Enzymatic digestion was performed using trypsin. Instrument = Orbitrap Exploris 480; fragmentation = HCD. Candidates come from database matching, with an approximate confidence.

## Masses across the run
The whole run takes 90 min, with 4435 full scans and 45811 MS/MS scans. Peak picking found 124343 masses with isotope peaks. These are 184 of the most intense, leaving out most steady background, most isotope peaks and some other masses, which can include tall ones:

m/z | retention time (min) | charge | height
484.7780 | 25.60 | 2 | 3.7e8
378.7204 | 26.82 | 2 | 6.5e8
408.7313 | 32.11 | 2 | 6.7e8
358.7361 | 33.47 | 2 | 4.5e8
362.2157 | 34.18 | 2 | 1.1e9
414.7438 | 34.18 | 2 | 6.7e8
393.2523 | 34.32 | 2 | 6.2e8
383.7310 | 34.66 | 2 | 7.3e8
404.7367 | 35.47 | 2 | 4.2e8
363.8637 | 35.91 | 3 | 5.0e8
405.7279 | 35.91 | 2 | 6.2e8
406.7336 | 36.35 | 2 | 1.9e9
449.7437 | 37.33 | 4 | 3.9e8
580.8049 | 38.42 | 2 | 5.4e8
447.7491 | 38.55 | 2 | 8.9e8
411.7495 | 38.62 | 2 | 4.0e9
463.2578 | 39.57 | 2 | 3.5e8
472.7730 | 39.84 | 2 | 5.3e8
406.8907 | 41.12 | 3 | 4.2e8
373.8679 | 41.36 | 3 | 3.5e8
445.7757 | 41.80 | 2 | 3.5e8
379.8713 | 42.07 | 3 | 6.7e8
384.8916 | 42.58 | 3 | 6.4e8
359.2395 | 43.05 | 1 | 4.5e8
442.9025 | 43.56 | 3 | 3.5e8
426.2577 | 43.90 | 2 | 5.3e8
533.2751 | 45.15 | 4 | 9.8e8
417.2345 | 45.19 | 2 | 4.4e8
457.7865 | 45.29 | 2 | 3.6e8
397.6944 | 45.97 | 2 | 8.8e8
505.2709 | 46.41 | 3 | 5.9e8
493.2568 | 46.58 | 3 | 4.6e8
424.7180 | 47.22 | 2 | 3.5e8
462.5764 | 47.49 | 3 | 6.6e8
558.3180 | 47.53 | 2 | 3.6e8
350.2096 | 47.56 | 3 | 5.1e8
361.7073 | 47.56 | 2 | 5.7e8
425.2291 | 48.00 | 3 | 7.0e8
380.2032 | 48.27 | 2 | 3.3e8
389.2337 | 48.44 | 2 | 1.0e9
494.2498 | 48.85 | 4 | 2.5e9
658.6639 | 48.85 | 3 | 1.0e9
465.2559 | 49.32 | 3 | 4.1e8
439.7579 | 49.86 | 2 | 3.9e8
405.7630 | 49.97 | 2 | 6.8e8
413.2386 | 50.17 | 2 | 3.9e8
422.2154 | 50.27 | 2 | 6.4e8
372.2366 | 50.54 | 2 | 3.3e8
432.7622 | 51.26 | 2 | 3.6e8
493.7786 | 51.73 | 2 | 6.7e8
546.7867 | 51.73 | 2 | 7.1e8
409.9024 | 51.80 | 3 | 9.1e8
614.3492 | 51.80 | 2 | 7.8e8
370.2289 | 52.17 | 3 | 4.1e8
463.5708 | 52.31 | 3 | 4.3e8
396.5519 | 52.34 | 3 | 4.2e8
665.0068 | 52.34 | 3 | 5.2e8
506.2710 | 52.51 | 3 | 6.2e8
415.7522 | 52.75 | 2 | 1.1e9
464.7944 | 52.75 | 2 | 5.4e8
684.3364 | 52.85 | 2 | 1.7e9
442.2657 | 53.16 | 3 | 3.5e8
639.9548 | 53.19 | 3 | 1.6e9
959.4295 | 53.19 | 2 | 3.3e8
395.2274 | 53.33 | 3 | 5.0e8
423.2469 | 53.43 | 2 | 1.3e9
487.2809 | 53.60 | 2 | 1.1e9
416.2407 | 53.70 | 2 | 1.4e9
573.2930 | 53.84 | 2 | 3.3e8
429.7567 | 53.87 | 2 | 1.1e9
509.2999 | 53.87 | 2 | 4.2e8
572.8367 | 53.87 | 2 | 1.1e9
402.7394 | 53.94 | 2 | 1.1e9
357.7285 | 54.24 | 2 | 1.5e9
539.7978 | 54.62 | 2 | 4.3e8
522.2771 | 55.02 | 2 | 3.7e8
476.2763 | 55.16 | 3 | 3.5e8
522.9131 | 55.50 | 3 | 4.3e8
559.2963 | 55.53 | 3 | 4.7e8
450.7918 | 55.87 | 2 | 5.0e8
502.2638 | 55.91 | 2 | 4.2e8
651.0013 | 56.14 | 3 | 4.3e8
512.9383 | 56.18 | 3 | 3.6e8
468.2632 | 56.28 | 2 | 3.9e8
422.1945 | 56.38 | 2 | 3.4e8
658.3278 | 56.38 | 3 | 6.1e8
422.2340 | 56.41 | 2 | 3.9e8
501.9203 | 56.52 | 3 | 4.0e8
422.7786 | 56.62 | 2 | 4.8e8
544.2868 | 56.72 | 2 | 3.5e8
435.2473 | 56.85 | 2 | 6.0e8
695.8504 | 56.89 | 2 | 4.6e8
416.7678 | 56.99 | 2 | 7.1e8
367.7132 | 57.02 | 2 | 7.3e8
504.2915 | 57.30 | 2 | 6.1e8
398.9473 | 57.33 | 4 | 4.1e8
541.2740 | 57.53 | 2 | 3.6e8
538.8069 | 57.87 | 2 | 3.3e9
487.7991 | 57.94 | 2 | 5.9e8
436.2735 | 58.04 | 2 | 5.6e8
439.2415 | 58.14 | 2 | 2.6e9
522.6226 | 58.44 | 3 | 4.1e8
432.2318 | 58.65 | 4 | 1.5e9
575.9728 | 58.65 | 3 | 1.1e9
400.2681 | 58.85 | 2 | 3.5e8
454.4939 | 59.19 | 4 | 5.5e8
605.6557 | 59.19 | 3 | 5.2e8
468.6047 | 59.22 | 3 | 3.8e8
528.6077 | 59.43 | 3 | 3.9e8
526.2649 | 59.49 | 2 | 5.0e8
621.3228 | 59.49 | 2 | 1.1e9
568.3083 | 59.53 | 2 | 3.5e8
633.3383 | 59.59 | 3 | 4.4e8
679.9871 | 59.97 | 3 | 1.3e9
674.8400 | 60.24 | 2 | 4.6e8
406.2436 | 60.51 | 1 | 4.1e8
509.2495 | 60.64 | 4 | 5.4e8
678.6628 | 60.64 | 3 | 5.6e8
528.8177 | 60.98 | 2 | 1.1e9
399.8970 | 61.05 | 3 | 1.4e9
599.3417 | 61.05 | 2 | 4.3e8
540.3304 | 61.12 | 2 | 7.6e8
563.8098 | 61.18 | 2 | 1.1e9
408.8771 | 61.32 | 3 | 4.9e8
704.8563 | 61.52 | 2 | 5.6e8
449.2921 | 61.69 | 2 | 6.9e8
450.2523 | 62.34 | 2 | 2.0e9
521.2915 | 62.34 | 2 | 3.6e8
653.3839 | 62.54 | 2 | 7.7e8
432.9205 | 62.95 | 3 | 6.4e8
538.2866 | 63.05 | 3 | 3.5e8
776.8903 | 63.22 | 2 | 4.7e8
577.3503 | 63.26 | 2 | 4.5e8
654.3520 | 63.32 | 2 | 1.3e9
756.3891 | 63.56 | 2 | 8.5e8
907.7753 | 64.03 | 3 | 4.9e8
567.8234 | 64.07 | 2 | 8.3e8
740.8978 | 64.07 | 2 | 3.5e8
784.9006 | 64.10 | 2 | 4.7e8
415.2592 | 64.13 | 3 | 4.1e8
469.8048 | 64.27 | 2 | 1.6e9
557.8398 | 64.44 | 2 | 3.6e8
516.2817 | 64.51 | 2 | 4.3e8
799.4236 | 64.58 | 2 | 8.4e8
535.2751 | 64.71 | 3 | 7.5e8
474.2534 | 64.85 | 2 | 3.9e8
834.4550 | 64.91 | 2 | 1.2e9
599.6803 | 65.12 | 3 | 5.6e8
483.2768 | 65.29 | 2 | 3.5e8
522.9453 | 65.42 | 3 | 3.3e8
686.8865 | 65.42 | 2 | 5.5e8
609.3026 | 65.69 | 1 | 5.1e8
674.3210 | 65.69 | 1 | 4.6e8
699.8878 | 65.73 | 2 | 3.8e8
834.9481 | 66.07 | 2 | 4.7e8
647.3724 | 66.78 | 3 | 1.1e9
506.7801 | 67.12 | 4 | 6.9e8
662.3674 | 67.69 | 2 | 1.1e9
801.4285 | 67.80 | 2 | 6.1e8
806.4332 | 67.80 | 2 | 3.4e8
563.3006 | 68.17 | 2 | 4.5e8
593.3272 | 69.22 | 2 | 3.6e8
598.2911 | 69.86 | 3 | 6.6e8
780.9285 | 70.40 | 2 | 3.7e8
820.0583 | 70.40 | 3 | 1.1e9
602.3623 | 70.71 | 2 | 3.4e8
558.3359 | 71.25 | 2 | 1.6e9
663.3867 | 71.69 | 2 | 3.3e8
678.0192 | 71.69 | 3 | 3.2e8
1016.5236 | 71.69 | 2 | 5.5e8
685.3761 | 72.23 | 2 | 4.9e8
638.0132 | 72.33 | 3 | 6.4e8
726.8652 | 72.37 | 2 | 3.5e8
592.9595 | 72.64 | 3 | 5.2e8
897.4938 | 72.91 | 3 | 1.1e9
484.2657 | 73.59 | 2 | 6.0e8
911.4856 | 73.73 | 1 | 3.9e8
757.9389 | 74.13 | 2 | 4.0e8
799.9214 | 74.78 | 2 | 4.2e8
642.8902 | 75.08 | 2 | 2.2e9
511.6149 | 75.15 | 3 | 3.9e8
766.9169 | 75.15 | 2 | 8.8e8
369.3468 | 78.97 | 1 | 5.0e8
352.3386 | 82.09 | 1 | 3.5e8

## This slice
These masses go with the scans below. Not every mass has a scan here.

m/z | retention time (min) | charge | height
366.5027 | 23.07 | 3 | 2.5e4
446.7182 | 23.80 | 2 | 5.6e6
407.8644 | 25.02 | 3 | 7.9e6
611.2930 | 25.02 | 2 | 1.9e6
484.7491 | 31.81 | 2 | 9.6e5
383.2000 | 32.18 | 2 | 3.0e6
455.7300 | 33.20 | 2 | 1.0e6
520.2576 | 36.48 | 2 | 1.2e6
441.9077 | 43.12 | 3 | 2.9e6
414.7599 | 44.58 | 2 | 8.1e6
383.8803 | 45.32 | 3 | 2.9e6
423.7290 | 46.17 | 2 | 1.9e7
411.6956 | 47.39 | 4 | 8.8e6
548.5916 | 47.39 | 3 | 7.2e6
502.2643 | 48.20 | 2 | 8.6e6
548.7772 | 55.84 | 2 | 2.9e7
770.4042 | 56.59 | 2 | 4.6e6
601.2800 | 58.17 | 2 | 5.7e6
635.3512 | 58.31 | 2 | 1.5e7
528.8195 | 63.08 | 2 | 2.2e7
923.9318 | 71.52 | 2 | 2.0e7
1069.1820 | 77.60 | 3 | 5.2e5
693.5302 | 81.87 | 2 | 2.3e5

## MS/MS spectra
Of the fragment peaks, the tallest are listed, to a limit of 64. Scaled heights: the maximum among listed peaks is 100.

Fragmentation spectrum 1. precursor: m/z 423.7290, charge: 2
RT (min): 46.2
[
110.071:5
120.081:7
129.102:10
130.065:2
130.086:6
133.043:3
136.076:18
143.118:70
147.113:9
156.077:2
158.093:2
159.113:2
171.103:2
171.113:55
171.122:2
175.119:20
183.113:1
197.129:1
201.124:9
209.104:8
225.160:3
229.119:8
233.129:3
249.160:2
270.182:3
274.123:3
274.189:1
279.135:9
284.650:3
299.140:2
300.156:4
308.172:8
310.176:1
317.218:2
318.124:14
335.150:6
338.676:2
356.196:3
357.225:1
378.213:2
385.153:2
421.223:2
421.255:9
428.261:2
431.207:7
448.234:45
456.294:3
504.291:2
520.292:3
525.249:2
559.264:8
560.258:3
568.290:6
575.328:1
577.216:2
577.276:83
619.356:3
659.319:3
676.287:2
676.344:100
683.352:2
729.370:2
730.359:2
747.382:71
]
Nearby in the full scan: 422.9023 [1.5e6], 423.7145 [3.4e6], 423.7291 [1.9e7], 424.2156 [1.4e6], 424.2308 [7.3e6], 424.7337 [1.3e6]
Interpretation: VAVELC[+57.0215]R
Estimated probability: 99%
Other candidates: none
Annotated peaks: 175.119 = y1 +R, 335.150 = y2 +C[+57.0215], 448.234 = y3 +L, 577.276 = y4 +E, 676.344 = y5 +V, 338.676 = y5++, 747.382 = y6 +A, 171.113 = b2 +VA, 270.182 = b3 +V, 158.093 = y1-NH3, 318.124 = y2-NH3, 431.207 = y3-NH3, 559.264 = y4-H2O, 659.319 = y5-NH3, 729.370 = y6-H2O, 730.359 = y6-NH3, 143.118 = a2, 201.124 = int VE-CO, 229.119 = int VE, 274.123 = int LC[+57.0215], 300.156 = int AVE, 133.043 = Imm-C(cam)

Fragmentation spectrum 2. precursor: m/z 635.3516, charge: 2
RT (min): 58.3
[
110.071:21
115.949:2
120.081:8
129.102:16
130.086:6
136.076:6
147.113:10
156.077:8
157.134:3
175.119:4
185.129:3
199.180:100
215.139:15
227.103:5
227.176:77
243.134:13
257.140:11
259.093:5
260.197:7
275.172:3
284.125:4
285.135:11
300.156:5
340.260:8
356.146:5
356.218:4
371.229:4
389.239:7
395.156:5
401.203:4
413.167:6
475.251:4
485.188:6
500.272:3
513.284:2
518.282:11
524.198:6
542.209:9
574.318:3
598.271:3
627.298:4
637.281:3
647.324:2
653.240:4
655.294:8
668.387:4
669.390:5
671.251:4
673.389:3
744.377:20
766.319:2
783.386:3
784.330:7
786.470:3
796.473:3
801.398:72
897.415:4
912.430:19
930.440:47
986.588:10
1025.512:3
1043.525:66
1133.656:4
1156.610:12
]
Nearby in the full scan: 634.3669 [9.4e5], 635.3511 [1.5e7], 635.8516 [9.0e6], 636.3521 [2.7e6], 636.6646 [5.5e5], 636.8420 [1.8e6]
Interpretation: ILLEGPEEELK
Estimated probability: 99%
Other candidates: none
Annotated peaks: 147.113 = y1 +K, 260.197 = y2 +L, 389.239 = y3 +E, 518.282 = y4 +E, 647.324 = y5 +E, 744.377 = y6 +P, 801.398 = y7 +G, 401.203 = y7++, 930.440 = y8 +E, 1043.525 = y9 +L, 1156.610 = y10 +L, 227.176 = b2 +IL, 340.260 = b3 +L, 129.102 = y1-H2O, 130.086 = y1-NH3, 371.229 = y3-H2O, 500.272 = y4-H2O, 783.386 = y7-H2O, 912.430 = y8-H2O, 1025.512 = y9-H2O, 199.180 = a2, 215.139 = int LE-CO, 227.103 = int PE, 243.134 = int LE, 259.093 = int EE, 284.125 = int EGP, 300.156 = int LEG, 356.146 = int PEE, 356.218 = int LLE, 413.167 = int EGPE, 485.188 = int PEEE, 598.271 = int PEEEL

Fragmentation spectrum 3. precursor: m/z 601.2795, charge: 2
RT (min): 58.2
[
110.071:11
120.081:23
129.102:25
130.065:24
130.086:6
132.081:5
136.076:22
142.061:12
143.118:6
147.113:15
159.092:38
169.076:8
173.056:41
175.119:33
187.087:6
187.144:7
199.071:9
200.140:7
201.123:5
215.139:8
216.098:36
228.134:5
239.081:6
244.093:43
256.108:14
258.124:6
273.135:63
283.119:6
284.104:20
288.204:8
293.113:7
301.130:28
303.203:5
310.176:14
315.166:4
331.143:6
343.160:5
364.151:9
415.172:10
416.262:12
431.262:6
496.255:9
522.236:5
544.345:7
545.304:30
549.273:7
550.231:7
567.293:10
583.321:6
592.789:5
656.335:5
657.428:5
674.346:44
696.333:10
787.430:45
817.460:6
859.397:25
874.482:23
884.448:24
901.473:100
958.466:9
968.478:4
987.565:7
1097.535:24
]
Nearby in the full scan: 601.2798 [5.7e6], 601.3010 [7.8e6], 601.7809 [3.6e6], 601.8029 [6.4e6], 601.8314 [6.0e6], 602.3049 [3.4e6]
Interpretation: DGAVYEAWYK
Estimated probability: 99%
Other candidates: none
Annotated peaks: 147.113 = y1 +K, 310.176 = y2 +Y, 496.255 = y3 +W, 567.293 = y4 +A, 696.333 = y5 +E, 859.397 = y6 +Y, 958.466 = y7 +V, 173.056 = b2 +DG, 244.093 = b3 +A, 343.160 = b4 +V, 129.102 = y1-H2O, 130.086 = y1-NH3, 216.098 = a3, 315.166 = a4, 228.134 = int GAV, 364.151 = int YEA, 550.231 = int YEAW, 136.076 = Imm-Y, 159.092 = Imm-W
Likely co-fragmented peptide: TNIGC[+57.0215]IIQGVK (2+), giving 303.203 = y3, 431.262 = y4, 544.345 = y5, 657.428 = y6, 817.460 = y7, 874.482 = y8, 987.565 = y9

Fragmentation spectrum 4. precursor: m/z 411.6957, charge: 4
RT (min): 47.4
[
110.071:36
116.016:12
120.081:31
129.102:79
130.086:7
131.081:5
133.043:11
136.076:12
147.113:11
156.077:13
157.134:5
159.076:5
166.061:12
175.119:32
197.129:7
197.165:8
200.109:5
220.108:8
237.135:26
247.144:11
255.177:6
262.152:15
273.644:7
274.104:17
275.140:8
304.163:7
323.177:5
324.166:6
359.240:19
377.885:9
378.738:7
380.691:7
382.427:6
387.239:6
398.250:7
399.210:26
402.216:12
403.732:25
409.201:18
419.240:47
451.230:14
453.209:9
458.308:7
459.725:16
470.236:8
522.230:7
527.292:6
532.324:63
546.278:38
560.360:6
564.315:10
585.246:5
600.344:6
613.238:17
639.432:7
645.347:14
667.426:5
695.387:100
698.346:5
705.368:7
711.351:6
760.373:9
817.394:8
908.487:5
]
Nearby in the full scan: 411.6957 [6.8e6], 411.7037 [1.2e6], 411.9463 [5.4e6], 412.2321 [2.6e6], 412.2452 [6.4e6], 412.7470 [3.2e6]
Interpretation: VHSEC[+57.0215]LTGDVFHSR
Estimated probability: 99%
Other candidates: none
Annotated peaks: 175.119 = y1 +R, 262.152 = y2 +S, 399.210 = y3 +H, 200.109 = y3++, 546.278 = y4 +F, 273.644 = y4++, 645.347 = y5 +V, 323.177 = y5++, 760.373 = y6 +D, 380.691 = y6++, 817.394 = y7 +G, 409.201 = y7++, 459.725 = y8++ +T, 237.135 = b2 +VH, 324.166 = b3 +S, 453.209 = b4 +E, 613.238 = b5 +C[+57.0215], 585.246 = a5, 274.104 = int TGD, 110.071 = Imm-H, 120.081 = Imm-F, 133.043 = Imm-C(cam)

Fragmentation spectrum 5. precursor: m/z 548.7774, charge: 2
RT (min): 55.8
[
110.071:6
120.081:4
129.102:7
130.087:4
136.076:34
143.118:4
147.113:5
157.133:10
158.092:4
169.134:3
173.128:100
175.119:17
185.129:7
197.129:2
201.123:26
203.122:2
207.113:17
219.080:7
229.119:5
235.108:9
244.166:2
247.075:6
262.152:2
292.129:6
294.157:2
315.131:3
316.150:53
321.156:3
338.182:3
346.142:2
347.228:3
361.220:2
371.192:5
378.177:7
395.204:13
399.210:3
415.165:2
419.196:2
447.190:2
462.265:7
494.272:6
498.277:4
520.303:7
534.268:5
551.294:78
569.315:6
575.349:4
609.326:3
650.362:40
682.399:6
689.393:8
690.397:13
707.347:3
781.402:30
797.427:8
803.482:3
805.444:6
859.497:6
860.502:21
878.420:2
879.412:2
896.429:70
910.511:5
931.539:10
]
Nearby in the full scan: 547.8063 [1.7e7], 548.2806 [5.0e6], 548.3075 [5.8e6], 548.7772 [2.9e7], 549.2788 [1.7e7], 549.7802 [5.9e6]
Interpretation: SLDMVGVGYR
Estimated probability: 99%
Other candidates: none
Annotated peaks: 175.119 = y1 +R, 338.182 = y2 +Y, 395.204 = y3 +G, 494.272 = y4 +V, 551.294 = y5 +G, 650.362 = y6 +V, 781.402 = y7 +M, 896.429 = y8 +D, 201.123 = b2 +SL, 316.150 = b3 +D, 447.190 = b4 +M, 158.092 = y1-NH3, 321.156 = y2-NH3, 378.177 = y3-NH3, 534.268 = y5-NH3, 878.420 = y8-H2O, 173.128 = a2, 419.196 = a4, 219.080 = int DM-CO, 229.119 = int LD, 247.075 = int DM, 346.142 = int DMV, 136.076 = Imm-Y
Likely co-fragmented peptide: YAGLNLTVSR (2+), giving 235.108 = b2, 262.152 = y2, 292.129 = b3, 361.220 = y3, 462.265 = y4, 575.349 = y5, 689.393 = y6, 859.497 = y8

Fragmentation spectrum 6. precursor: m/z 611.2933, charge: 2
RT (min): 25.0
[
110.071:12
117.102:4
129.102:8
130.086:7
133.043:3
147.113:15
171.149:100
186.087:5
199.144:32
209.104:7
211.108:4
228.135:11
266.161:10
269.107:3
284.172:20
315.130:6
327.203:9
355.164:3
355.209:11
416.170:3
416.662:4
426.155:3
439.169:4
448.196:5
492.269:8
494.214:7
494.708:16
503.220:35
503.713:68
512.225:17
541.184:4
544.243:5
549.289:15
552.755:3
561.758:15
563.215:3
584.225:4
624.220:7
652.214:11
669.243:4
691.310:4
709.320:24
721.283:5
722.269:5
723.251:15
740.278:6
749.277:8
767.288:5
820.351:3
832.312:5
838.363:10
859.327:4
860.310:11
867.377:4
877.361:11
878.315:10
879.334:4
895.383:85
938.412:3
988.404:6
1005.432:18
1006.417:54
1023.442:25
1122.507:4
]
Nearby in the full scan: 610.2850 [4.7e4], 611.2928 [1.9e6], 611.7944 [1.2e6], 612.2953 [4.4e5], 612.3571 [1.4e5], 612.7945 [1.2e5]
Interpretation: VVQGEC[+57.0215]GHAHK
Estimated probability: 99%
Other candidates: none
Annotated peaks: 147.113 = y1 +K, 284.172 = y2 +H, 355.209 = y3 +A, 492.269 = y4 +H, 549.289 = y5 +G, 709.320 = y6 +C[+57.0215], 355.164 = y6++, 838.363 = y7 +E, 895.383 = y8 +G, 448.196 = y8++, 1023.442 = y9 +Q, 512.225 = y9++, 1122.507 = y10 +V, 561.758 = y10++, 199.144 = b2 +VV, 327.203 = b3 +Q, 867.377 = b8, 938.412 = b9 +A, 129.102 = y1-H2O, 130.086 = y1-NH3, 266.161 = y2-H2O, 820.351 = y7-H2O, 1005.432 = y9-H2O, 1006.417 = y9-NH3, 503.220 = y9-H2O++, 503.713 = y9-NH3++, 552.755 = y10-H2O++, 171.149 = a2, 186.087 = int QG, 209.104 = int HA, 228.135 = int VQ, 315.130 = int QGE, 426.155 = int C[+57.0215]GHA, 110.071 = Imm-H, 133.043 = Imm-C(cam)

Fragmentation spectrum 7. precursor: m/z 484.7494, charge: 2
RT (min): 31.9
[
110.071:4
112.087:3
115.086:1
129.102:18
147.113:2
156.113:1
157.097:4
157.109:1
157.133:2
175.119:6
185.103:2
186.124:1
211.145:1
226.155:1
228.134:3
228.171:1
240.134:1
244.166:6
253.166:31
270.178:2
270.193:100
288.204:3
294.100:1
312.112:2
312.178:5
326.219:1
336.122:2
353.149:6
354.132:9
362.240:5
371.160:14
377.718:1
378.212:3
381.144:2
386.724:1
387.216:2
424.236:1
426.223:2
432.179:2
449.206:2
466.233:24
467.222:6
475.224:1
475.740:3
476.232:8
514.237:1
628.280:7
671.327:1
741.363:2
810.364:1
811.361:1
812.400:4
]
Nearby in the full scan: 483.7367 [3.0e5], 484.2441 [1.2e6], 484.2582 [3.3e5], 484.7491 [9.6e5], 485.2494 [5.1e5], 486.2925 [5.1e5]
Interpretation: GVAINSDHR
Estimated probability: 99%
Other candidates: none
Annotated peaks: 175.119 = y1 +R, 312.178 = y2 +H, 514.237 = y4 +SD, 628.280 = y5 +N, 741.363 = y6 +I, 812.400 = y7 +A, 157.097 = b2 +GV, 228.134 = b3 +A, 157.109 = y1-H2O, 129.102 = a2, 475.740 = precursor-H2O++, 476.232 = precursor-NH3++, 110.071 = Imm-H, 112.087 = Imm-R-NH3

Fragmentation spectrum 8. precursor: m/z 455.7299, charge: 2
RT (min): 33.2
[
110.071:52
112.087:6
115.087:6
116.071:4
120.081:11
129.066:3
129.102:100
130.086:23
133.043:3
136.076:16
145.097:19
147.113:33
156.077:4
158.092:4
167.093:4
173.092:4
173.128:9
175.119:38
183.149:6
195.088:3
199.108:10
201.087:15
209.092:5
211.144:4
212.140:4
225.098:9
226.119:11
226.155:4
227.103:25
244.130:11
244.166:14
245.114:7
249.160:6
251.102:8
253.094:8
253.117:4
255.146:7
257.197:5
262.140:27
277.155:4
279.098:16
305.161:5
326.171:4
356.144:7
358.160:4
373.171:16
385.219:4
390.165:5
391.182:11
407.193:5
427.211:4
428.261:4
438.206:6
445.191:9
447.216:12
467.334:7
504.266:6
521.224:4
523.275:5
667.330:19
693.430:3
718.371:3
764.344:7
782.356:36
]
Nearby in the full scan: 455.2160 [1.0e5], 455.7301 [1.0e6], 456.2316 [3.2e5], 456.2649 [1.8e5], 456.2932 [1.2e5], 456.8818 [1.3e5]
Interpretation: KDYIEDK
Estimated probability: 99%
Other candidates: none
Annotated peaks: 147.113 = y1 +K, 262.140 = y2 +D, 391.182 = y3 +E, 504.266 = y4 +I, 667.330 = y5 +Y, 782.356 = y6 +D, 244.130 = b2 +KD, 407.193 = b3 +Y, 764.344 = b6 +IED, 129.102 = y1-H2O, 130.086 = y1-NH3, 245.114 = y2-NH3, 373.171 = y3-H2O, 226.119 = b2-H2O, 227.103 = b2-NH3, 390.165 = b3-NH3, 447.216 = precursor-NH3++, 358.160 = int IED, 521.224 = int DYIE, 136.076 = Imm-Y

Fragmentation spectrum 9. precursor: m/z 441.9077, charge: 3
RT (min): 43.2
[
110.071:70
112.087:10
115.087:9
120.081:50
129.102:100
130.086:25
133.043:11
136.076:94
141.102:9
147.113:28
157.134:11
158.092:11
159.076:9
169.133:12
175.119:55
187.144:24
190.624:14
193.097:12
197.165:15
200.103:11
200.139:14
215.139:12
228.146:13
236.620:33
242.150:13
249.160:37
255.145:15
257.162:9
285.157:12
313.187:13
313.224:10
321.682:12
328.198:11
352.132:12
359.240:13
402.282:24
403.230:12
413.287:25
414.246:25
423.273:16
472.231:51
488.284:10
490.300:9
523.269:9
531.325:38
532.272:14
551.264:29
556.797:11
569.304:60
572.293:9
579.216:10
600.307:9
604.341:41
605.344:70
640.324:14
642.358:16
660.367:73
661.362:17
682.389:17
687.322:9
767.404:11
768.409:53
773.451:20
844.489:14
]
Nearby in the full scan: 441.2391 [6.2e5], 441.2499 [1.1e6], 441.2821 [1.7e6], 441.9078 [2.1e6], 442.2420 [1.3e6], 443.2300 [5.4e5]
Interpretation: KMGYALEEVRK
Estimated probability: 99%
Other candidates: none
Annotated peaks: 147.113 = y1 +K, 402.282 = y3 +VR, 531.325 = y4 +E, 660.367 = y5 +E, 773.451 = y6 +L, 844.489 = y7 +A, 551.264 = b5, 129.102 = y1-H2O, 130.086 = y1-NH3, 257.162 = y4-H2O++, 642.358 = y5-H2O, 321.682 = y5-H2O++, 523.269 = a5, 352.132 = int MGY, 112.087 = Imm-R-NH3, 136.076 = Imm-Y
Likely co-fragmented peptide: RAPM[+15.9949]PALPPAER (3+), giving 175.119 = y1, 228.146 = b2, 472.231 = b4, 569.304 = y5, 640.324 = b6, 682.389 = y6

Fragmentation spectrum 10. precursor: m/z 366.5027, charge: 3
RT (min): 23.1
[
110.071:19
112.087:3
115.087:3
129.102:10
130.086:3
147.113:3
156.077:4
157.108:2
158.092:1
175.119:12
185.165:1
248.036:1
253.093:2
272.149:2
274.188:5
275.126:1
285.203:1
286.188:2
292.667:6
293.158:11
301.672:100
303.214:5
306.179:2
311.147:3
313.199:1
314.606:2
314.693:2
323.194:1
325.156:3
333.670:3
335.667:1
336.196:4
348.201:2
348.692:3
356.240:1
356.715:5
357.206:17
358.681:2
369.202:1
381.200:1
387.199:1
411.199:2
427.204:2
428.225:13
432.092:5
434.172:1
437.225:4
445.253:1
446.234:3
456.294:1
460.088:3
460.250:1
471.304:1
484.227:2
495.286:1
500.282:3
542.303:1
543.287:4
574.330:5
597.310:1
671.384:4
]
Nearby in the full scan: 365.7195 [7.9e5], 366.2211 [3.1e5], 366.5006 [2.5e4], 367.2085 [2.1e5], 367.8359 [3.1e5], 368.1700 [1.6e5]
Interpretation: unassigned

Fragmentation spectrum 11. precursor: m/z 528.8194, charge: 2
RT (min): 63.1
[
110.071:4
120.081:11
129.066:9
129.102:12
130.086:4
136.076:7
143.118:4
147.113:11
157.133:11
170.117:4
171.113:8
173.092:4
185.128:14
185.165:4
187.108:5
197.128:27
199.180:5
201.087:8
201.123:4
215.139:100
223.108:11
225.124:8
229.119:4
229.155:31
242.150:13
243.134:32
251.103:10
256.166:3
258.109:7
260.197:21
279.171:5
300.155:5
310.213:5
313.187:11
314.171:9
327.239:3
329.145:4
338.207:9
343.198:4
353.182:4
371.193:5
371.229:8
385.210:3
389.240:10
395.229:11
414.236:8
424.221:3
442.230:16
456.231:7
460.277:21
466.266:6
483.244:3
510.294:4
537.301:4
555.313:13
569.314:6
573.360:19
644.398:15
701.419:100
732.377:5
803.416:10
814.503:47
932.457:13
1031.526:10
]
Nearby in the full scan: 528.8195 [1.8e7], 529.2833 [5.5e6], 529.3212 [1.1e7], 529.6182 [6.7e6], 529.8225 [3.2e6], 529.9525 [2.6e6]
Interpretation: EIIGALAELK
Estimated probability: 99%
Other candidates: none
Annotated peaks: 147.113 = y1 +K, 260.197 = y2 +L, 389.240 = y3 +E, 460.277 = y4 +A, 573.360 = y5 +L, 644.398 = y6 +A, 701.419 = y7 +G, 814.503 = y8 +I, 243.134 = b2 +EI, 129.102 = y1-H2O, 130.086 = y1-NH3, 371.229 = y3-H2O, 225.124 = b2-H2O, 338.207 = b3-H2O, 395.229 = b4-H2O, 466.266 = b5-H2O, 215.139 = a2, 129.066 = int GA, 143.118 = int IG-CO, 171.113 = int IG, 173.092 = int AE-CO, 201.087 = int AE, 242.150 = int IGA, 313.187 = int GALA, 314.171 = int LAE
Likely co-fragmented peptide: IAAEGLVEAYIHSGR (3+), giving 185.128 = b2, 256.166 = b3, 385.210 = b4, 442.230 = b5, 456.231 = y4, 555.313 = b6, 569.314 = y5, 732.377 = y6, 803.416 = y7, 932.457 = y8, 1031.526 = y9

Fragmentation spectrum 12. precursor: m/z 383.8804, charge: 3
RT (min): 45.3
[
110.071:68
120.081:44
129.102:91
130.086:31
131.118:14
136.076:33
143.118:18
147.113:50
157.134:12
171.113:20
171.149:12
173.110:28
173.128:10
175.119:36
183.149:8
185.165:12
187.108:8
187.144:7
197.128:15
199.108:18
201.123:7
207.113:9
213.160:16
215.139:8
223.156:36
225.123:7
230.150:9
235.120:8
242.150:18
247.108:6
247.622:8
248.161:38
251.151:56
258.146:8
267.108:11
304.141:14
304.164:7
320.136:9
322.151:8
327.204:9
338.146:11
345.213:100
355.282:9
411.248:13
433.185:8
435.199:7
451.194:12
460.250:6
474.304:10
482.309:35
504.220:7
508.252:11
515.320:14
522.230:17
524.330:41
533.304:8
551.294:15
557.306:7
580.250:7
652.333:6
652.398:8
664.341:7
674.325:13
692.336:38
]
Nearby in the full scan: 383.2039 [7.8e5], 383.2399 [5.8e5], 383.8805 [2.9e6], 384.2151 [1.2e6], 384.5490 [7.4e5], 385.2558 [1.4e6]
Interpretation: SPHEALGIPTK
Estimated probability: 99%
Other candidates: none
Annotated peaks: 147.113 = y1 +K, 248.161 = y2 +T, 345.213 = y3 +P, 173.110 = y3++, 515.320 = y5 +GI, 322.151 = b3 +SPH, 451.194 = b4 +E, 522.230 = b5 +A, 692.336 = b7 +LG, 129.102 = y1-H2O, 130.086 = y1-NH3, 230.150 = y2-H2O, 327.204 = y3-H2O, 304.141 = b3-H2O, 433.185 = b4-H2O, 504.220 = b5-H2O, 674.325 = b7-H2O, 664.341 = a7, 242.150 = int ALG, 320.136 = int HEA-H2O, 338.146 = int HEA, 435.199 = int PHEA, 110.071 = Imm-H

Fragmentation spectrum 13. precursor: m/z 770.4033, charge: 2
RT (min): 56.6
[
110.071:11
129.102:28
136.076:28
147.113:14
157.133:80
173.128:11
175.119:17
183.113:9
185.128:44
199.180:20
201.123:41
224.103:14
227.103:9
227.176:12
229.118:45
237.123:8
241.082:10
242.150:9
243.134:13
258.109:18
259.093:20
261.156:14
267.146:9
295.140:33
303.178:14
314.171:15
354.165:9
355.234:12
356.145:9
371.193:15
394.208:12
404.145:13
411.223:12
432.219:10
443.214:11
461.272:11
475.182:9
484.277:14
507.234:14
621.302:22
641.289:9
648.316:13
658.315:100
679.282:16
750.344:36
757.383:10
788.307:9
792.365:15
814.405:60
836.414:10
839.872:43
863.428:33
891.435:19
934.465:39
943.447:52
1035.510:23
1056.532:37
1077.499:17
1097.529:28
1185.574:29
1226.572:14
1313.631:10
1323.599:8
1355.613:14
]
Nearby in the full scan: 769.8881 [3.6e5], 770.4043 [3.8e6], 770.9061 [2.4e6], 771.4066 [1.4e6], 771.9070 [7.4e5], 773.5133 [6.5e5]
Interpretation: LLQELEGVPEEQR
Estimated probability: 99%
Other candidates: none
Annotated peaks: 175.119 = y1 +R, 303.178 = y2 +Q, 432.219 = y3 +E, 658.315 = y5 +PE, 757.383 = y6 +V, 814.405 = y7 +G, 943.447 = y8 +E, 1056.532 = y9 +L, 1185.574 = y10 +E, 1313.631 = y11 +Q, 227.176 = b2 +LL, 355.234 = b3 +Q, 484.277 = b4 +E, 641.289 = y5-NH3, 648.316 = y11-H2O++, 199.180 = a2, 356.145 = int PEE, 371.193 = int LQE
Likely co-fragmented peptide: AIEEYAIEC[+57.0215]SLNK (2+), giving 147.113 = y1, 185.128 = b2, 261.156 = y2, 314.171 = b3, 443.214 = b4, 461.272 = y4, 621.302 = y5, 750.344 = y6, 863.428 = y7, 934.465 = y8, 1097.529 = y9, 1226.572 = y10, 1355.613 = y11

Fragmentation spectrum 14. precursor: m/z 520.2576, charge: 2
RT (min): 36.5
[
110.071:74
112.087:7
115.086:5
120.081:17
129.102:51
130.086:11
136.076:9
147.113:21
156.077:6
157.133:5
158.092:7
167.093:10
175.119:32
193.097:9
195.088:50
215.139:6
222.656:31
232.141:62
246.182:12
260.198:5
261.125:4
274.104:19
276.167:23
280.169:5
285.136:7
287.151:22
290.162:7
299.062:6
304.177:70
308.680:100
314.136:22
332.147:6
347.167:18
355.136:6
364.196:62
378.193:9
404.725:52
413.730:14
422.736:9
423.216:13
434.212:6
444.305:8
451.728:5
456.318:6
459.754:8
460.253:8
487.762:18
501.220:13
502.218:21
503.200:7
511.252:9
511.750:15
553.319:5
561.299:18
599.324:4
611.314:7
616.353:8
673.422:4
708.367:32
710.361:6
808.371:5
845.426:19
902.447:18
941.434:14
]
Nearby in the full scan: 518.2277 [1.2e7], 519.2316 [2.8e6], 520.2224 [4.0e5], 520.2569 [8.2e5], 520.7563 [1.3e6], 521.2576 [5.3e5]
Interpretation: HGHFTIN[+0.9840]GR
Estimated probability: 99%
Other candidates: none
Annotated peaks: 175.119 = y1 +R, 232.141 = y2 +G, 347.167 = y3 +N[+0.9840], 460.253 = y4 +I, 561.299 = y5 +T, 708.367 = y6 +F, 845.426 = y7 +H, 423.216 = y7++, 902.447 = y8 +G, 451.728 = y8++, 195.088 = b2 +HG, 332.147 = b3 +H, 808.371 = b7, 158.092 = y1-NH3, 314.136 = b3-H2O, 167.093 = a2, 511.252 = precursor-H2O++, 110.071 = Imm-H, 112.087 = Imm-R-NH3, 120.081 = Imm-F

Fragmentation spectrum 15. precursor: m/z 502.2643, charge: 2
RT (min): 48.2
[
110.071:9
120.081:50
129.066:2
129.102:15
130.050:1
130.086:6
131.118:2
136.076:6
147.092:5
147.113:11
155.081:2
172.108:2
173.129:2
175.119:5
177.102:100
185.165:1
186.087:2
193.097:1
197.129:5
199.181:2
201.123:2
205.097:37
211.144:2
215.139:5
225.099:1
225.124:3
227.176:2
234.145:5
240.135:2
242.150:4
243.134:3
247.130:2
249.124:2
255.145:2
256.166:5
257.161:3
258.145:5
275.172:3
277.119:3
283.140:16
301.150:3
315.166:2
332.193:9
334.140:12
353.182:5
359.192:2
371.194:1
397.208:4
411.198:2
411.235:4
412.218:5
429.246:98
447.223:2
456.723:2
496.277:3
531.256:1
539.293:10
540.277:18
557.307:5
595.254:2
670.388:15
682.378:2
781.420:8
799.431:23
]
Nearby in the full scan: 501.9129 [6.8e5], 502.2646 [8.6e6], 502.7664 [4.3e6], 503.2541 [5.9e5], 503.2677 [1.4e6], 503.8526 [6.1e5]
Interpretation: GFELQPGQK
Estimated probability: 99%
Other candidates: none
Annotated peaks: 147.113 = y1 +K, 275.172 = y2 +Q, 332.193 = y3 +G, 429.246 = y4 +P, 557.307 = y5 +Q, 670.388 = y6 +L, 799.431 = y7 +E, 205.097 = b2 +GF, 334.140 = b3 +E, 447.223 = b4 +L, 129.102 = y1-H2O, 130.086 = y1-NH3, 257.161 = y2-H2O, 258.145 = y2-NH3, 315.166 = y3-NH3, 411.235 = y4-H2O, 412.218 = y4-NH3, 540.277 = y5-NH3, 781.420 = y7-H2O, 177.102 = a2, 155.081 = int PG, 186.087 = int GQ, 215.139 = int EL-CO, 225.124 = int EL-H2O, 242.150 = int LQ, 243.134 = int EL, 249.124 = int FE-CO, 277.119 = int FE, 283.140 = int QPG, 353.182 = int ELQ-H2O, 371.194 = int ELQ, 411.198 = int QPGQ, 120.081 = Imm-F

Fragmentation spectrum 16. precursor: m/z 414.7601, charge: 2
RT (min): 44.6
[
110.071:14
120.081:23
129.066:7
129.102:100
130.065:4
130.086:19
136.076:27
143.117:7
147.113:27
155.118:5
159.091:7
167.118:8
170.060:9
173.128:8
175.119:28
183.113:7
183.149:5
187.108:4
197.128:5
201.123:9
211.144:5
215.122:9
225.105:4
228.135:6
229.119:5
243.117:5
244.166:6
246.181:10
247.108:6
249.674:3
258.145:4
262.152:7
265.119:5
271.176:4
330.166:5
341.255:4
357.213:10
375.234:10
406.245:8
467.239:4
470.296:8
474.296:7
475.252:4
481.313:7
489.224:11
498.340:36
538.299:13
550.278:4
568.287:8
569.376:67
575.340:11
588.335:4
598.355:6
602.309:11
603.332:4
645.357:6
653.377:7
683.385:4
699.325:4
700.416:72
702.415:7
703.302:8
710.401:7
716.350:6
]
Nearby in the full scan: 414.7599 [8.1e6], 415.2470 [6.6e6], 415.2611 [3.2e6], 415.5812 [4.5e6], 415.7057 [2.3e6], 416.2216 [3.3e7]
Interpretation: KMAPLLR
Estimated probability: 98%
Other candidates: none
Annotated peaks: 175.119 = y1 +R, 498.340 = y4 +PLL, 249.674 = y4++, 569.376 = y5 +A, 700.416 = y6 +M, 271.176 = y2-NH3, 481.313 = y4-NH3, 683.385 = y6-NH3, 243.117 = b2-NH3, 406.245 = precursor-NH3++

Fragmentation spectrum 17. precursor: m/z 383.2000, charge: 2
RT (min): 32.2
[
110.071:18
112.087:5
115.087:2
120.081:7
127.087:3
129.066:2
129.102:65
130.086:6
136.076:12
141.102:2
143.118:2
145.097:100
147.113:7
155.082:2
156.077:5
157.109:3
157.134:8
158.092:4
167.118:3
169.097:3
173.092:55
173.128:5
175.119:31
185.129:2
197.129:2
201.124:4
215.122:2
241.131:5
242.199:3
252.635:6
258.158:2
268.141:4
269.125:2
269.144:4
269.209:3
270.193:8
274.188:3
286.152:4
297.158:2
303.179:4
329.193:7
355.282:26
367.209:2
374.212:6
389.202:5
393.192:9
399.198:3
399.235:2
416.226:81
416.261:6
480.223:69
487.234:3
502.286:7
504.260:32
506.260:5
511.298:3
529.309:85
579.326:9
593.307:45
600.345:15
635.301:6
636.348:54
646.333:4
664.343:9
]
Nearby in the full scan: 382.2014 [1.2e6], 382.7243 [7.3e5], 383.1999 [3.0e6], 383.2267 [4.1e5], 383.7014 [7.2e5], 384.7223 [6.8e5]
Interpretation: TAISAM[+15.9949]R
Estimated probability: 99%
Other candidates: none
Annotated peaks: 175.119 = y1 +R, 393.192 = y3 +AM[+15.9949], 480.223 = y4 +S, 593.307 = y5 +I, 297.158 = y5++, 664.343 = y6 +A, 173.092 = b2 +TA, 157.109 = y1-H2O, 158.092 = y1-NH3, 258.158 = y2-CH4SO, 329.193 = y3-CH4SO, 416.226 = y4-CH4SO, 529.309 = y5-CH4SO, 600.345 = y6-CH4SO, 646.333 = y6-H2O, 155.082 = b2-H2O, 145.097 = a2, 112.087 = Imm-R-NH3

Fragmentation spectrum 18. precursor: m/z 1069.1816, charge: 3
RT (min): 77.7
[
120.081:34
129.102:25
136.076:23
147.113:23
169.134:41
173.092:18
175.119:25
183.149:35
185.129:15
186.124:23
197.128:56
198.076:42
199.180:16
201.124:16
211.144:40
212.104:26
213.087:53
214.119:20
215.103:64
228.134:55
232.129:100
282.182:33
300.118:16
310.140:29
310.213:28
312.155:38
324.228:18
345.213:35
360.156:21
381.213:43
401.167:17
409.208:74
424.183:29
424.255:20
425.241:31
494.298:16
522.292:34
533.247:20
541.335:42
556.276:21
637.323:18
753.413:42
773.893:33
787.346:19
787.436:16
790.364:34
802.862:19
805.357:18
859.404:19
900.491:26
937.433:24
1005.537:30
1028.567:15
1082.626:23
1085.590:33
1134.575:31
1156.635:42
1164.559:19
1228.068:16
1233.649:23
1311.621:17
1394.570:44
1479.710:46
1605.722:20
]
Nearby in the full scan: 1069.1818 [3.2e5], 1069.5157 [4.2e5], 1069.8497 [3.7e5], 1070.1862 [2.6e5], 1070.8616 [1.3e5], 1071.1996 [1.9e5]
Interpretation: DTTTGDTLC[+57.0215]DDKAPIILESMQFPDPVINV
Estimated probability: 90%
Other candidates: none
Annotated peaks: 232.129 = y2 +NV, 345.213 = y3 +I, 541.335 = y5 +PV, 753.413 = y7 +PD, 900.491 = y8 +F, 805.357 = b8, 1394.570 = b13, 802.862 = b15++ +PI, 859.404 = b16++ +I, 214.119 = y2-H2O, 215.103 = y2-NH3, 300.118 = b3-H2O, 401.167 = b4-H2O, 787.346 = b8-H2O, 282.182 = int API, 310.140 = int PDP, 310.213 = int PVI, 312.155 = int DPV, 324.228 = int PII, 360.156 = int FPD, 409.208 = int PDPV, 424.255 = int PVIN, 425.241 = int DPVI, 522.292 = int PDPVI, 120.081 = Imm-F

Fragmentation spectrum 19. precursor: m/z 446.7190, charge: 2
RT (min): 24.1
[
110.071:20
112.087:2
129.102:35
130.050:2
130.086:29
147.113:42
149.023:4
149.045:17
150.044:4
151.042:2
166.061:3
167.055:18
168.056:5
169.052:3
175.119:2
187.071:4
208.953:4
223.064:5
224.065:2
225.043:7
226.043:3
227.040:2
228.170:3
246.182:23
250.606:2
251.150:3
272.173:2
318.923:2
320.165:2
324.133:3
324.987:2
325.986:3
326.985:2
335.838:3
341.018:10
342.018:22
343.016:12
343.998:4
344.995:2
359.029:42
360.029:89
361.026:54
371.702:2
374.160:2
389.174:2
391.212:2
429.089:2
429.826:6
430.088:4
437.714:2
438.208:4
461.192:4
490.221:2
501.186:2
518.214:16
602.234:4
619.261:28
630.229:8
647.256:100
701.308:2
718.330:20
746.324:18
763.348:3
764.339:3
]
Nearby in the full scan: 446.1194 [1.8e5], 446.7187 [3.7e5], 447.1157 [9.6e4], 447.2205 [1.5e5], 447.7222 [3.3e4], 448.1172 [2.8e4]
Interpretation: RGC[+57.0215]SGEVK
Estimated probability: 98%
Other candidates: none
Annotated peaks: 147.113 = y1 +K, 246.182 = y2 +V, 374.160 = b3 +RGC[+57.0215], 461.192 = b4 +S, 518.214 = b5 +G, 647.256 = b6 +E, 324.133 = b6++, 746.324 = b7 +V, 129.102 = y1-H2O, 130.086 = y1-NH3, 228.170 = y2-H2O, 501.186 = b5-NH3, 250.606 = b5-H2O++, 630.229 = b6-NH3, 490.221 = a5, 619.261 = a6, 718.330 = a7, 437.714 = precursor-H2O++, 438.208 = precursor-NH3++, 112.087 = Imm-R-NH3

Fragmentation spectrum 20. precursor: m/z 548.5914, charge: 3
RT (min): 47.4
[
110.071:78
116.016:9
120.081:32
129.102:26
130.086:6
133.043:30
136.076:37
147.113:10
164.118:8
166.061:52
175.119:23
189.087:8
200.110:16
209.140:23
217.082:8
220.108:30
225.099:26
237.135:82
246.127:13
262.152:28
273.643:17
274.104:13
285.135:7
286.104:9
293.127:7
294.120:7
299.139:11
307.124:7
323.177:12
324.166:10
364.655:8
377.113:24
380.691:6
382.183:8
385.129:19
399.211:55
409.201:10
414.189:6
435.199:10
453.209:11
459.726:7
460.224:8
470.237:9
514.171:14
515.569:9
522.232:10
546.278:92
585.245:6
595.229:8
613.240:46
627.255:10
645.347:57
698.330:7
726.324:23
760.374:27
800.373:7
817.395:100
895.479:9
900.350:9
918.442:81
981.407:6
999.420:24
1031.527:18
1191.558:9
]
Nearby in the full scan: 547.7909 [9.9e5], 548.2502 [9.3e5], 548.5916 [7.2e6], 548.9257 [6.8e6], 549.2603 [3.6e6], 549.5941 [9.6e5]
The same neutral mass as scan 4, in a different charge state and at about the same time. Recurring here: that scan's y4++, y5, y5++, y6, y6++, y7, y7++ and y8++.
Interpretation: VHSEC[+57.0215]LTGDVFHSR
Estimated probability: 99%
Other candidates: none
Annotated peaks: 175.119 = y1 +R, 262.152 = y2 +S, 399.211 = y3 +H, 200.110 = y3++, 546.278 = y4 +F, 273.643 = y4++, 645.347 = y5 +V, 323.177 = y5++, 760.374 = y6 +D, 380.691 = y6++, 817.395 = y7 +G, 409.201 = y7++, 918.442 = y8 +T, 459.726 = y8++, 1031.527 = y9 +L, 1191.558 = y10 +C[+57.0215], 515.569 = y13+++ +HSE, 237.135 = b2 +VH, 324.166 = b3 +S, 453.209 = b4 +E, 613.240 = b5 +C[+57.0215], 307.124 = b5++, 726.324 = b6 +L, 414.189 = b7++ +T, 999.420 = b9 +GD, 382.183 = y3-NH3, 800.373 = y7-NH3, 435.199 = b4-H2O, 595.229 = b5-H2O, 981.407 = b9-H2O, 209.140 = a2, 585.245 = a5, 698.330 = a6, 189.087 = int SE-CO, 217.082 = int SE, 225.099 = int HS, 274.104 = int TGD, 285.135 = int FH, 377.113 = int SEC[+57.0215], 514.171 = int HSEC[+57.0215], 110.071 = Imm-H, 120.081 = Imm-F, 133.043 = Imm-C(cam), 460.224 = y8++ isotope

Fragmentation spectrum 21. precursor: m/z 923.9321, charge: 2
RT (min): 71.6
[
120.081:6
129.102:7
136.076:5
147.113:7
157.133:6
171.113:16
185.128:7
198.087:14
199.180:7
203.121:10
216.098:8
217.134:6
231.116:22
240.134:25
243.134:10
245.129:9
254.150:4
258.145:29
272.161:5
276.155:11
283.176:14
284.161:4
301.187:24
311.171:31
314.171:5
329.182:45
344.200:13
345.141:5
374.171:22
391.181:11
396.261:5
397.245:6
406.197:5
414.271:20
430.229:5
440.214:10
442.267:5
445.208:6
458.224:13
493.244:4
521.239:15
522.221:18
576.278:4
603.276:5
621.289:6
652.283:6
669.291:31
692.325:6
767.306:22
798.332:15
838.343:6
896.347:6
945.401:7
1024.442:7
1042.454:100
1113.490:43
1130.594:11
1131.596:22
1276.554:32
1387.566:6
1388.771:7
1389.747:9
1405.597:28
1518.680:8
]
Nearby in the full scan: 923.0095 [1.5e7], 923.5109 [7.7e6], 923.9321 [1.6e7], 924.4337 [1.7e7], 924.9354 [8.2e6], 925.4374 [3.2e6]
Interpretation: IGSAIEYAPFEFMDEK
Estimated probability: 99%
Other candidates: none
Annotated peaks: 147.113 = y1 +K, 276.155 = y2 +E, 391.181 = y3 +D, 522.221 = y4 +M, 669.291 = y5 +F, 798.332 = y6 +E, 945.401 = y7 +F, 1042.454 = y8 +P, 1113.490 = y9 +A, 1276.554 = y10 +Y, 1405.597 = y11 +E, 1518.680 = y12 +I, 171.113 = b2 +IG, 258.145 = b3 +S, 329.182 = b4 +A, 442.267 = b5 +I, 129.102 = y1-H2O, 1024.442 = y8-H2O, 240.134 = b3-H2O, 311.171 = b4-H2O, 301.187 = a4, 414.271 = a5, 157.133 = int AI-CO, 185.128 = int AI, 198.087 = int GSA-H2O, 216.098 = int GSA, 217.134 = int PF-CO, 243.134 = int IE, 245.129 = int PF, 254.150 = int SAI-H2O, 272.161 = int SAI, 314.171 = int AIE, 374.171 = int PFE, 406.197 = int IEY, 445.208 = int APFE, 521.239 = int PFEF, 652.283 = int PFEFM, 767.306 = int PFEFMD, 120.081 = Imm-F, 136.076 = Imm-Y

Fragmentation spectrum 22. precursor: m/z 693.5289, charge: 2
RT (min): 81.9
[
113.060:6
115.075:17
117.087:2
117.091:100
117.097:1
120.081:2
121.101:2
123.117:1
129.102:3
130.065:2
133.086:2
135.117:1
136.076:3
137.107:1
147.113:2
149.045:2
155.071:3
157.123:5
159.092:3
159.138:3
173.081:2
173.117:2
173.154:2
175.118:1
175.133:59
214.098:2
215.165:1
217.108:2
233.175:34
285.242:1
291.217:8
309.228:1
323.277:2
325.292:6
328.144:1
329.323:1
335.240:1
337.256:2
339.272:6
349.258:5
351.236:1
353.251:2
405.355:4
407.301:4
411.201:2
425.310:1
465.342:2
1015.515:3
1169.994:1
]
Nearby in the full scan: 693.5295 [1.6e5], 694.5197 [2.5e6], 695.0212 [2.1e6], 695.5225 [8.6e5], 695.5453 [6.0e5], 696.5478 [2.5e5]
Interpretation: unidentified

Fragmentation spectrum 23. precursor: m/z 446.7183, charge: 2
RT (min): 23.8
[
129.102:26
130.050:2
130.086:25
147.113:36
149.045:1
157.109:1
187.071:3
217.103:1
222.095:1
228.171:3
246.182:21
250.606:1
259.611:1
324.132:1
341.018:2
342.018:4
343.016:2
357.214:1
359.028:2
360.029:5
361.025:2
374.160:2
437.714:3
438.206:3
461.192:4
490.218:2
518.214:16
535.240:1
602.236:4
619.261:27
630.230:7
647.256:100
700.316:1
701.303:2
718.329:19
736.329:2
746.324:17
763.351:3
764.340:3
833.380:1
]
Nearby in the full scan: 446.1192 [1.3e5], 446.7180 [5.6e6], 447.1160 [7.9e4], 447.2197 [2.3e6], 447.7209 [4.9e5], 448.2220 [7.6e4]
Same precursor as scan 19 and at about the same time. The peaks in common include scan 19's b3, b4, b5, b6, b6++, b7, y1 and y2.
Interpretation: RGC[+57.0215]SGEVK
Estimated probability: 99%
Other candidates: none
Annotated peaks: 147.113 = y1 +K, 246.182 = y2 +V, 736.329 = y7, 374.160 = b3 +RGC[+57.0215], 461.192 = b4 +S, 518.214 = b5 +G, 259.611 = b5++, 647.256 = b6 +E, 324.132 = b6++, 746.324 = b7 +V, 129.102 = y1-H2O, 130.086 = y1-NH3, 228.171 = y2-H2O, 357.214 = y3-H2O, 222.095 = b4-H2O++, 250.606 = b5-H2O++, 630.230 = b6-NH3, 490.218 = a5, 619.261 = a6, 718.329 = a7, 437.714 = precursor-H2O++, 438.206 = precursor-NH3++, 187.071 = int GE

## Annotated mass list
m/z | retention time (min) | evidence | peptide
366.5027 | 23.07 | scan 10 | unknown
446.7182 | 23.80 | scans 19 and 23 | RGC[+57.0215]SGEVK
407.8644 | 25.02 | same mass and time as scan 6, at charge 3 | VVQGEC[+57.0215]GHAHK
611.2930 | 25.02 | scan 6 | VVQGEC[+57.0215]GHAHK
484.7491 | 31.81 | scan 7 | GVAINSDHR
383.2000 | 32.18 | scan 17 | TAISAM[+15.9949]R
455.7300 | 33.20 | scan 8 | KDYIEDK
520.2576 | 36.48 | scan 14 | HGHFTIN[+0.9840]GR
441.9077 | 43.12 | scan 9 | KMGYALEEVRK
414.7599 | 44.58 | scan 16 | KMAPLLR
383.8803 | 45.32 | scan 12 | SPHEALGIPTK
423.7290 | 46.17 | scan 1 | VAVELC[+57.0215]R
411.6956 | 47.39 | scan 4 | VHSEC[+57.0215]LTGDVFHSR
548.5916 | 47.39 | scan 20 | VHSEC[+57.0215]LTGDVFHSR
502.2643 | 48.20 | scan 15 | GFELQPGQK
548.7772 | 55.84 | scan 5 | SLDMVGVGYR
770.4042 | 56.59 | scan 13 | LLQELEGVPEEQR
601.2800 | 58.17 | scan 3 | DGAVYEAWYK
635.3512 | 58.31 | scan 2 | ILLEGPEEELK
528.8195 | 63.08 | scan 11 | EIIGALAELK
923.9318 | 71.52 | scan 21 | IGSAIEYAPFEFMDEK
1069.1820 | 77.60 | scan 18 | DTTTGDTLC[+57.0215]DDKAPIILESMQFPDPVINV
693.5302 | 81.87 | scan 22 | unknown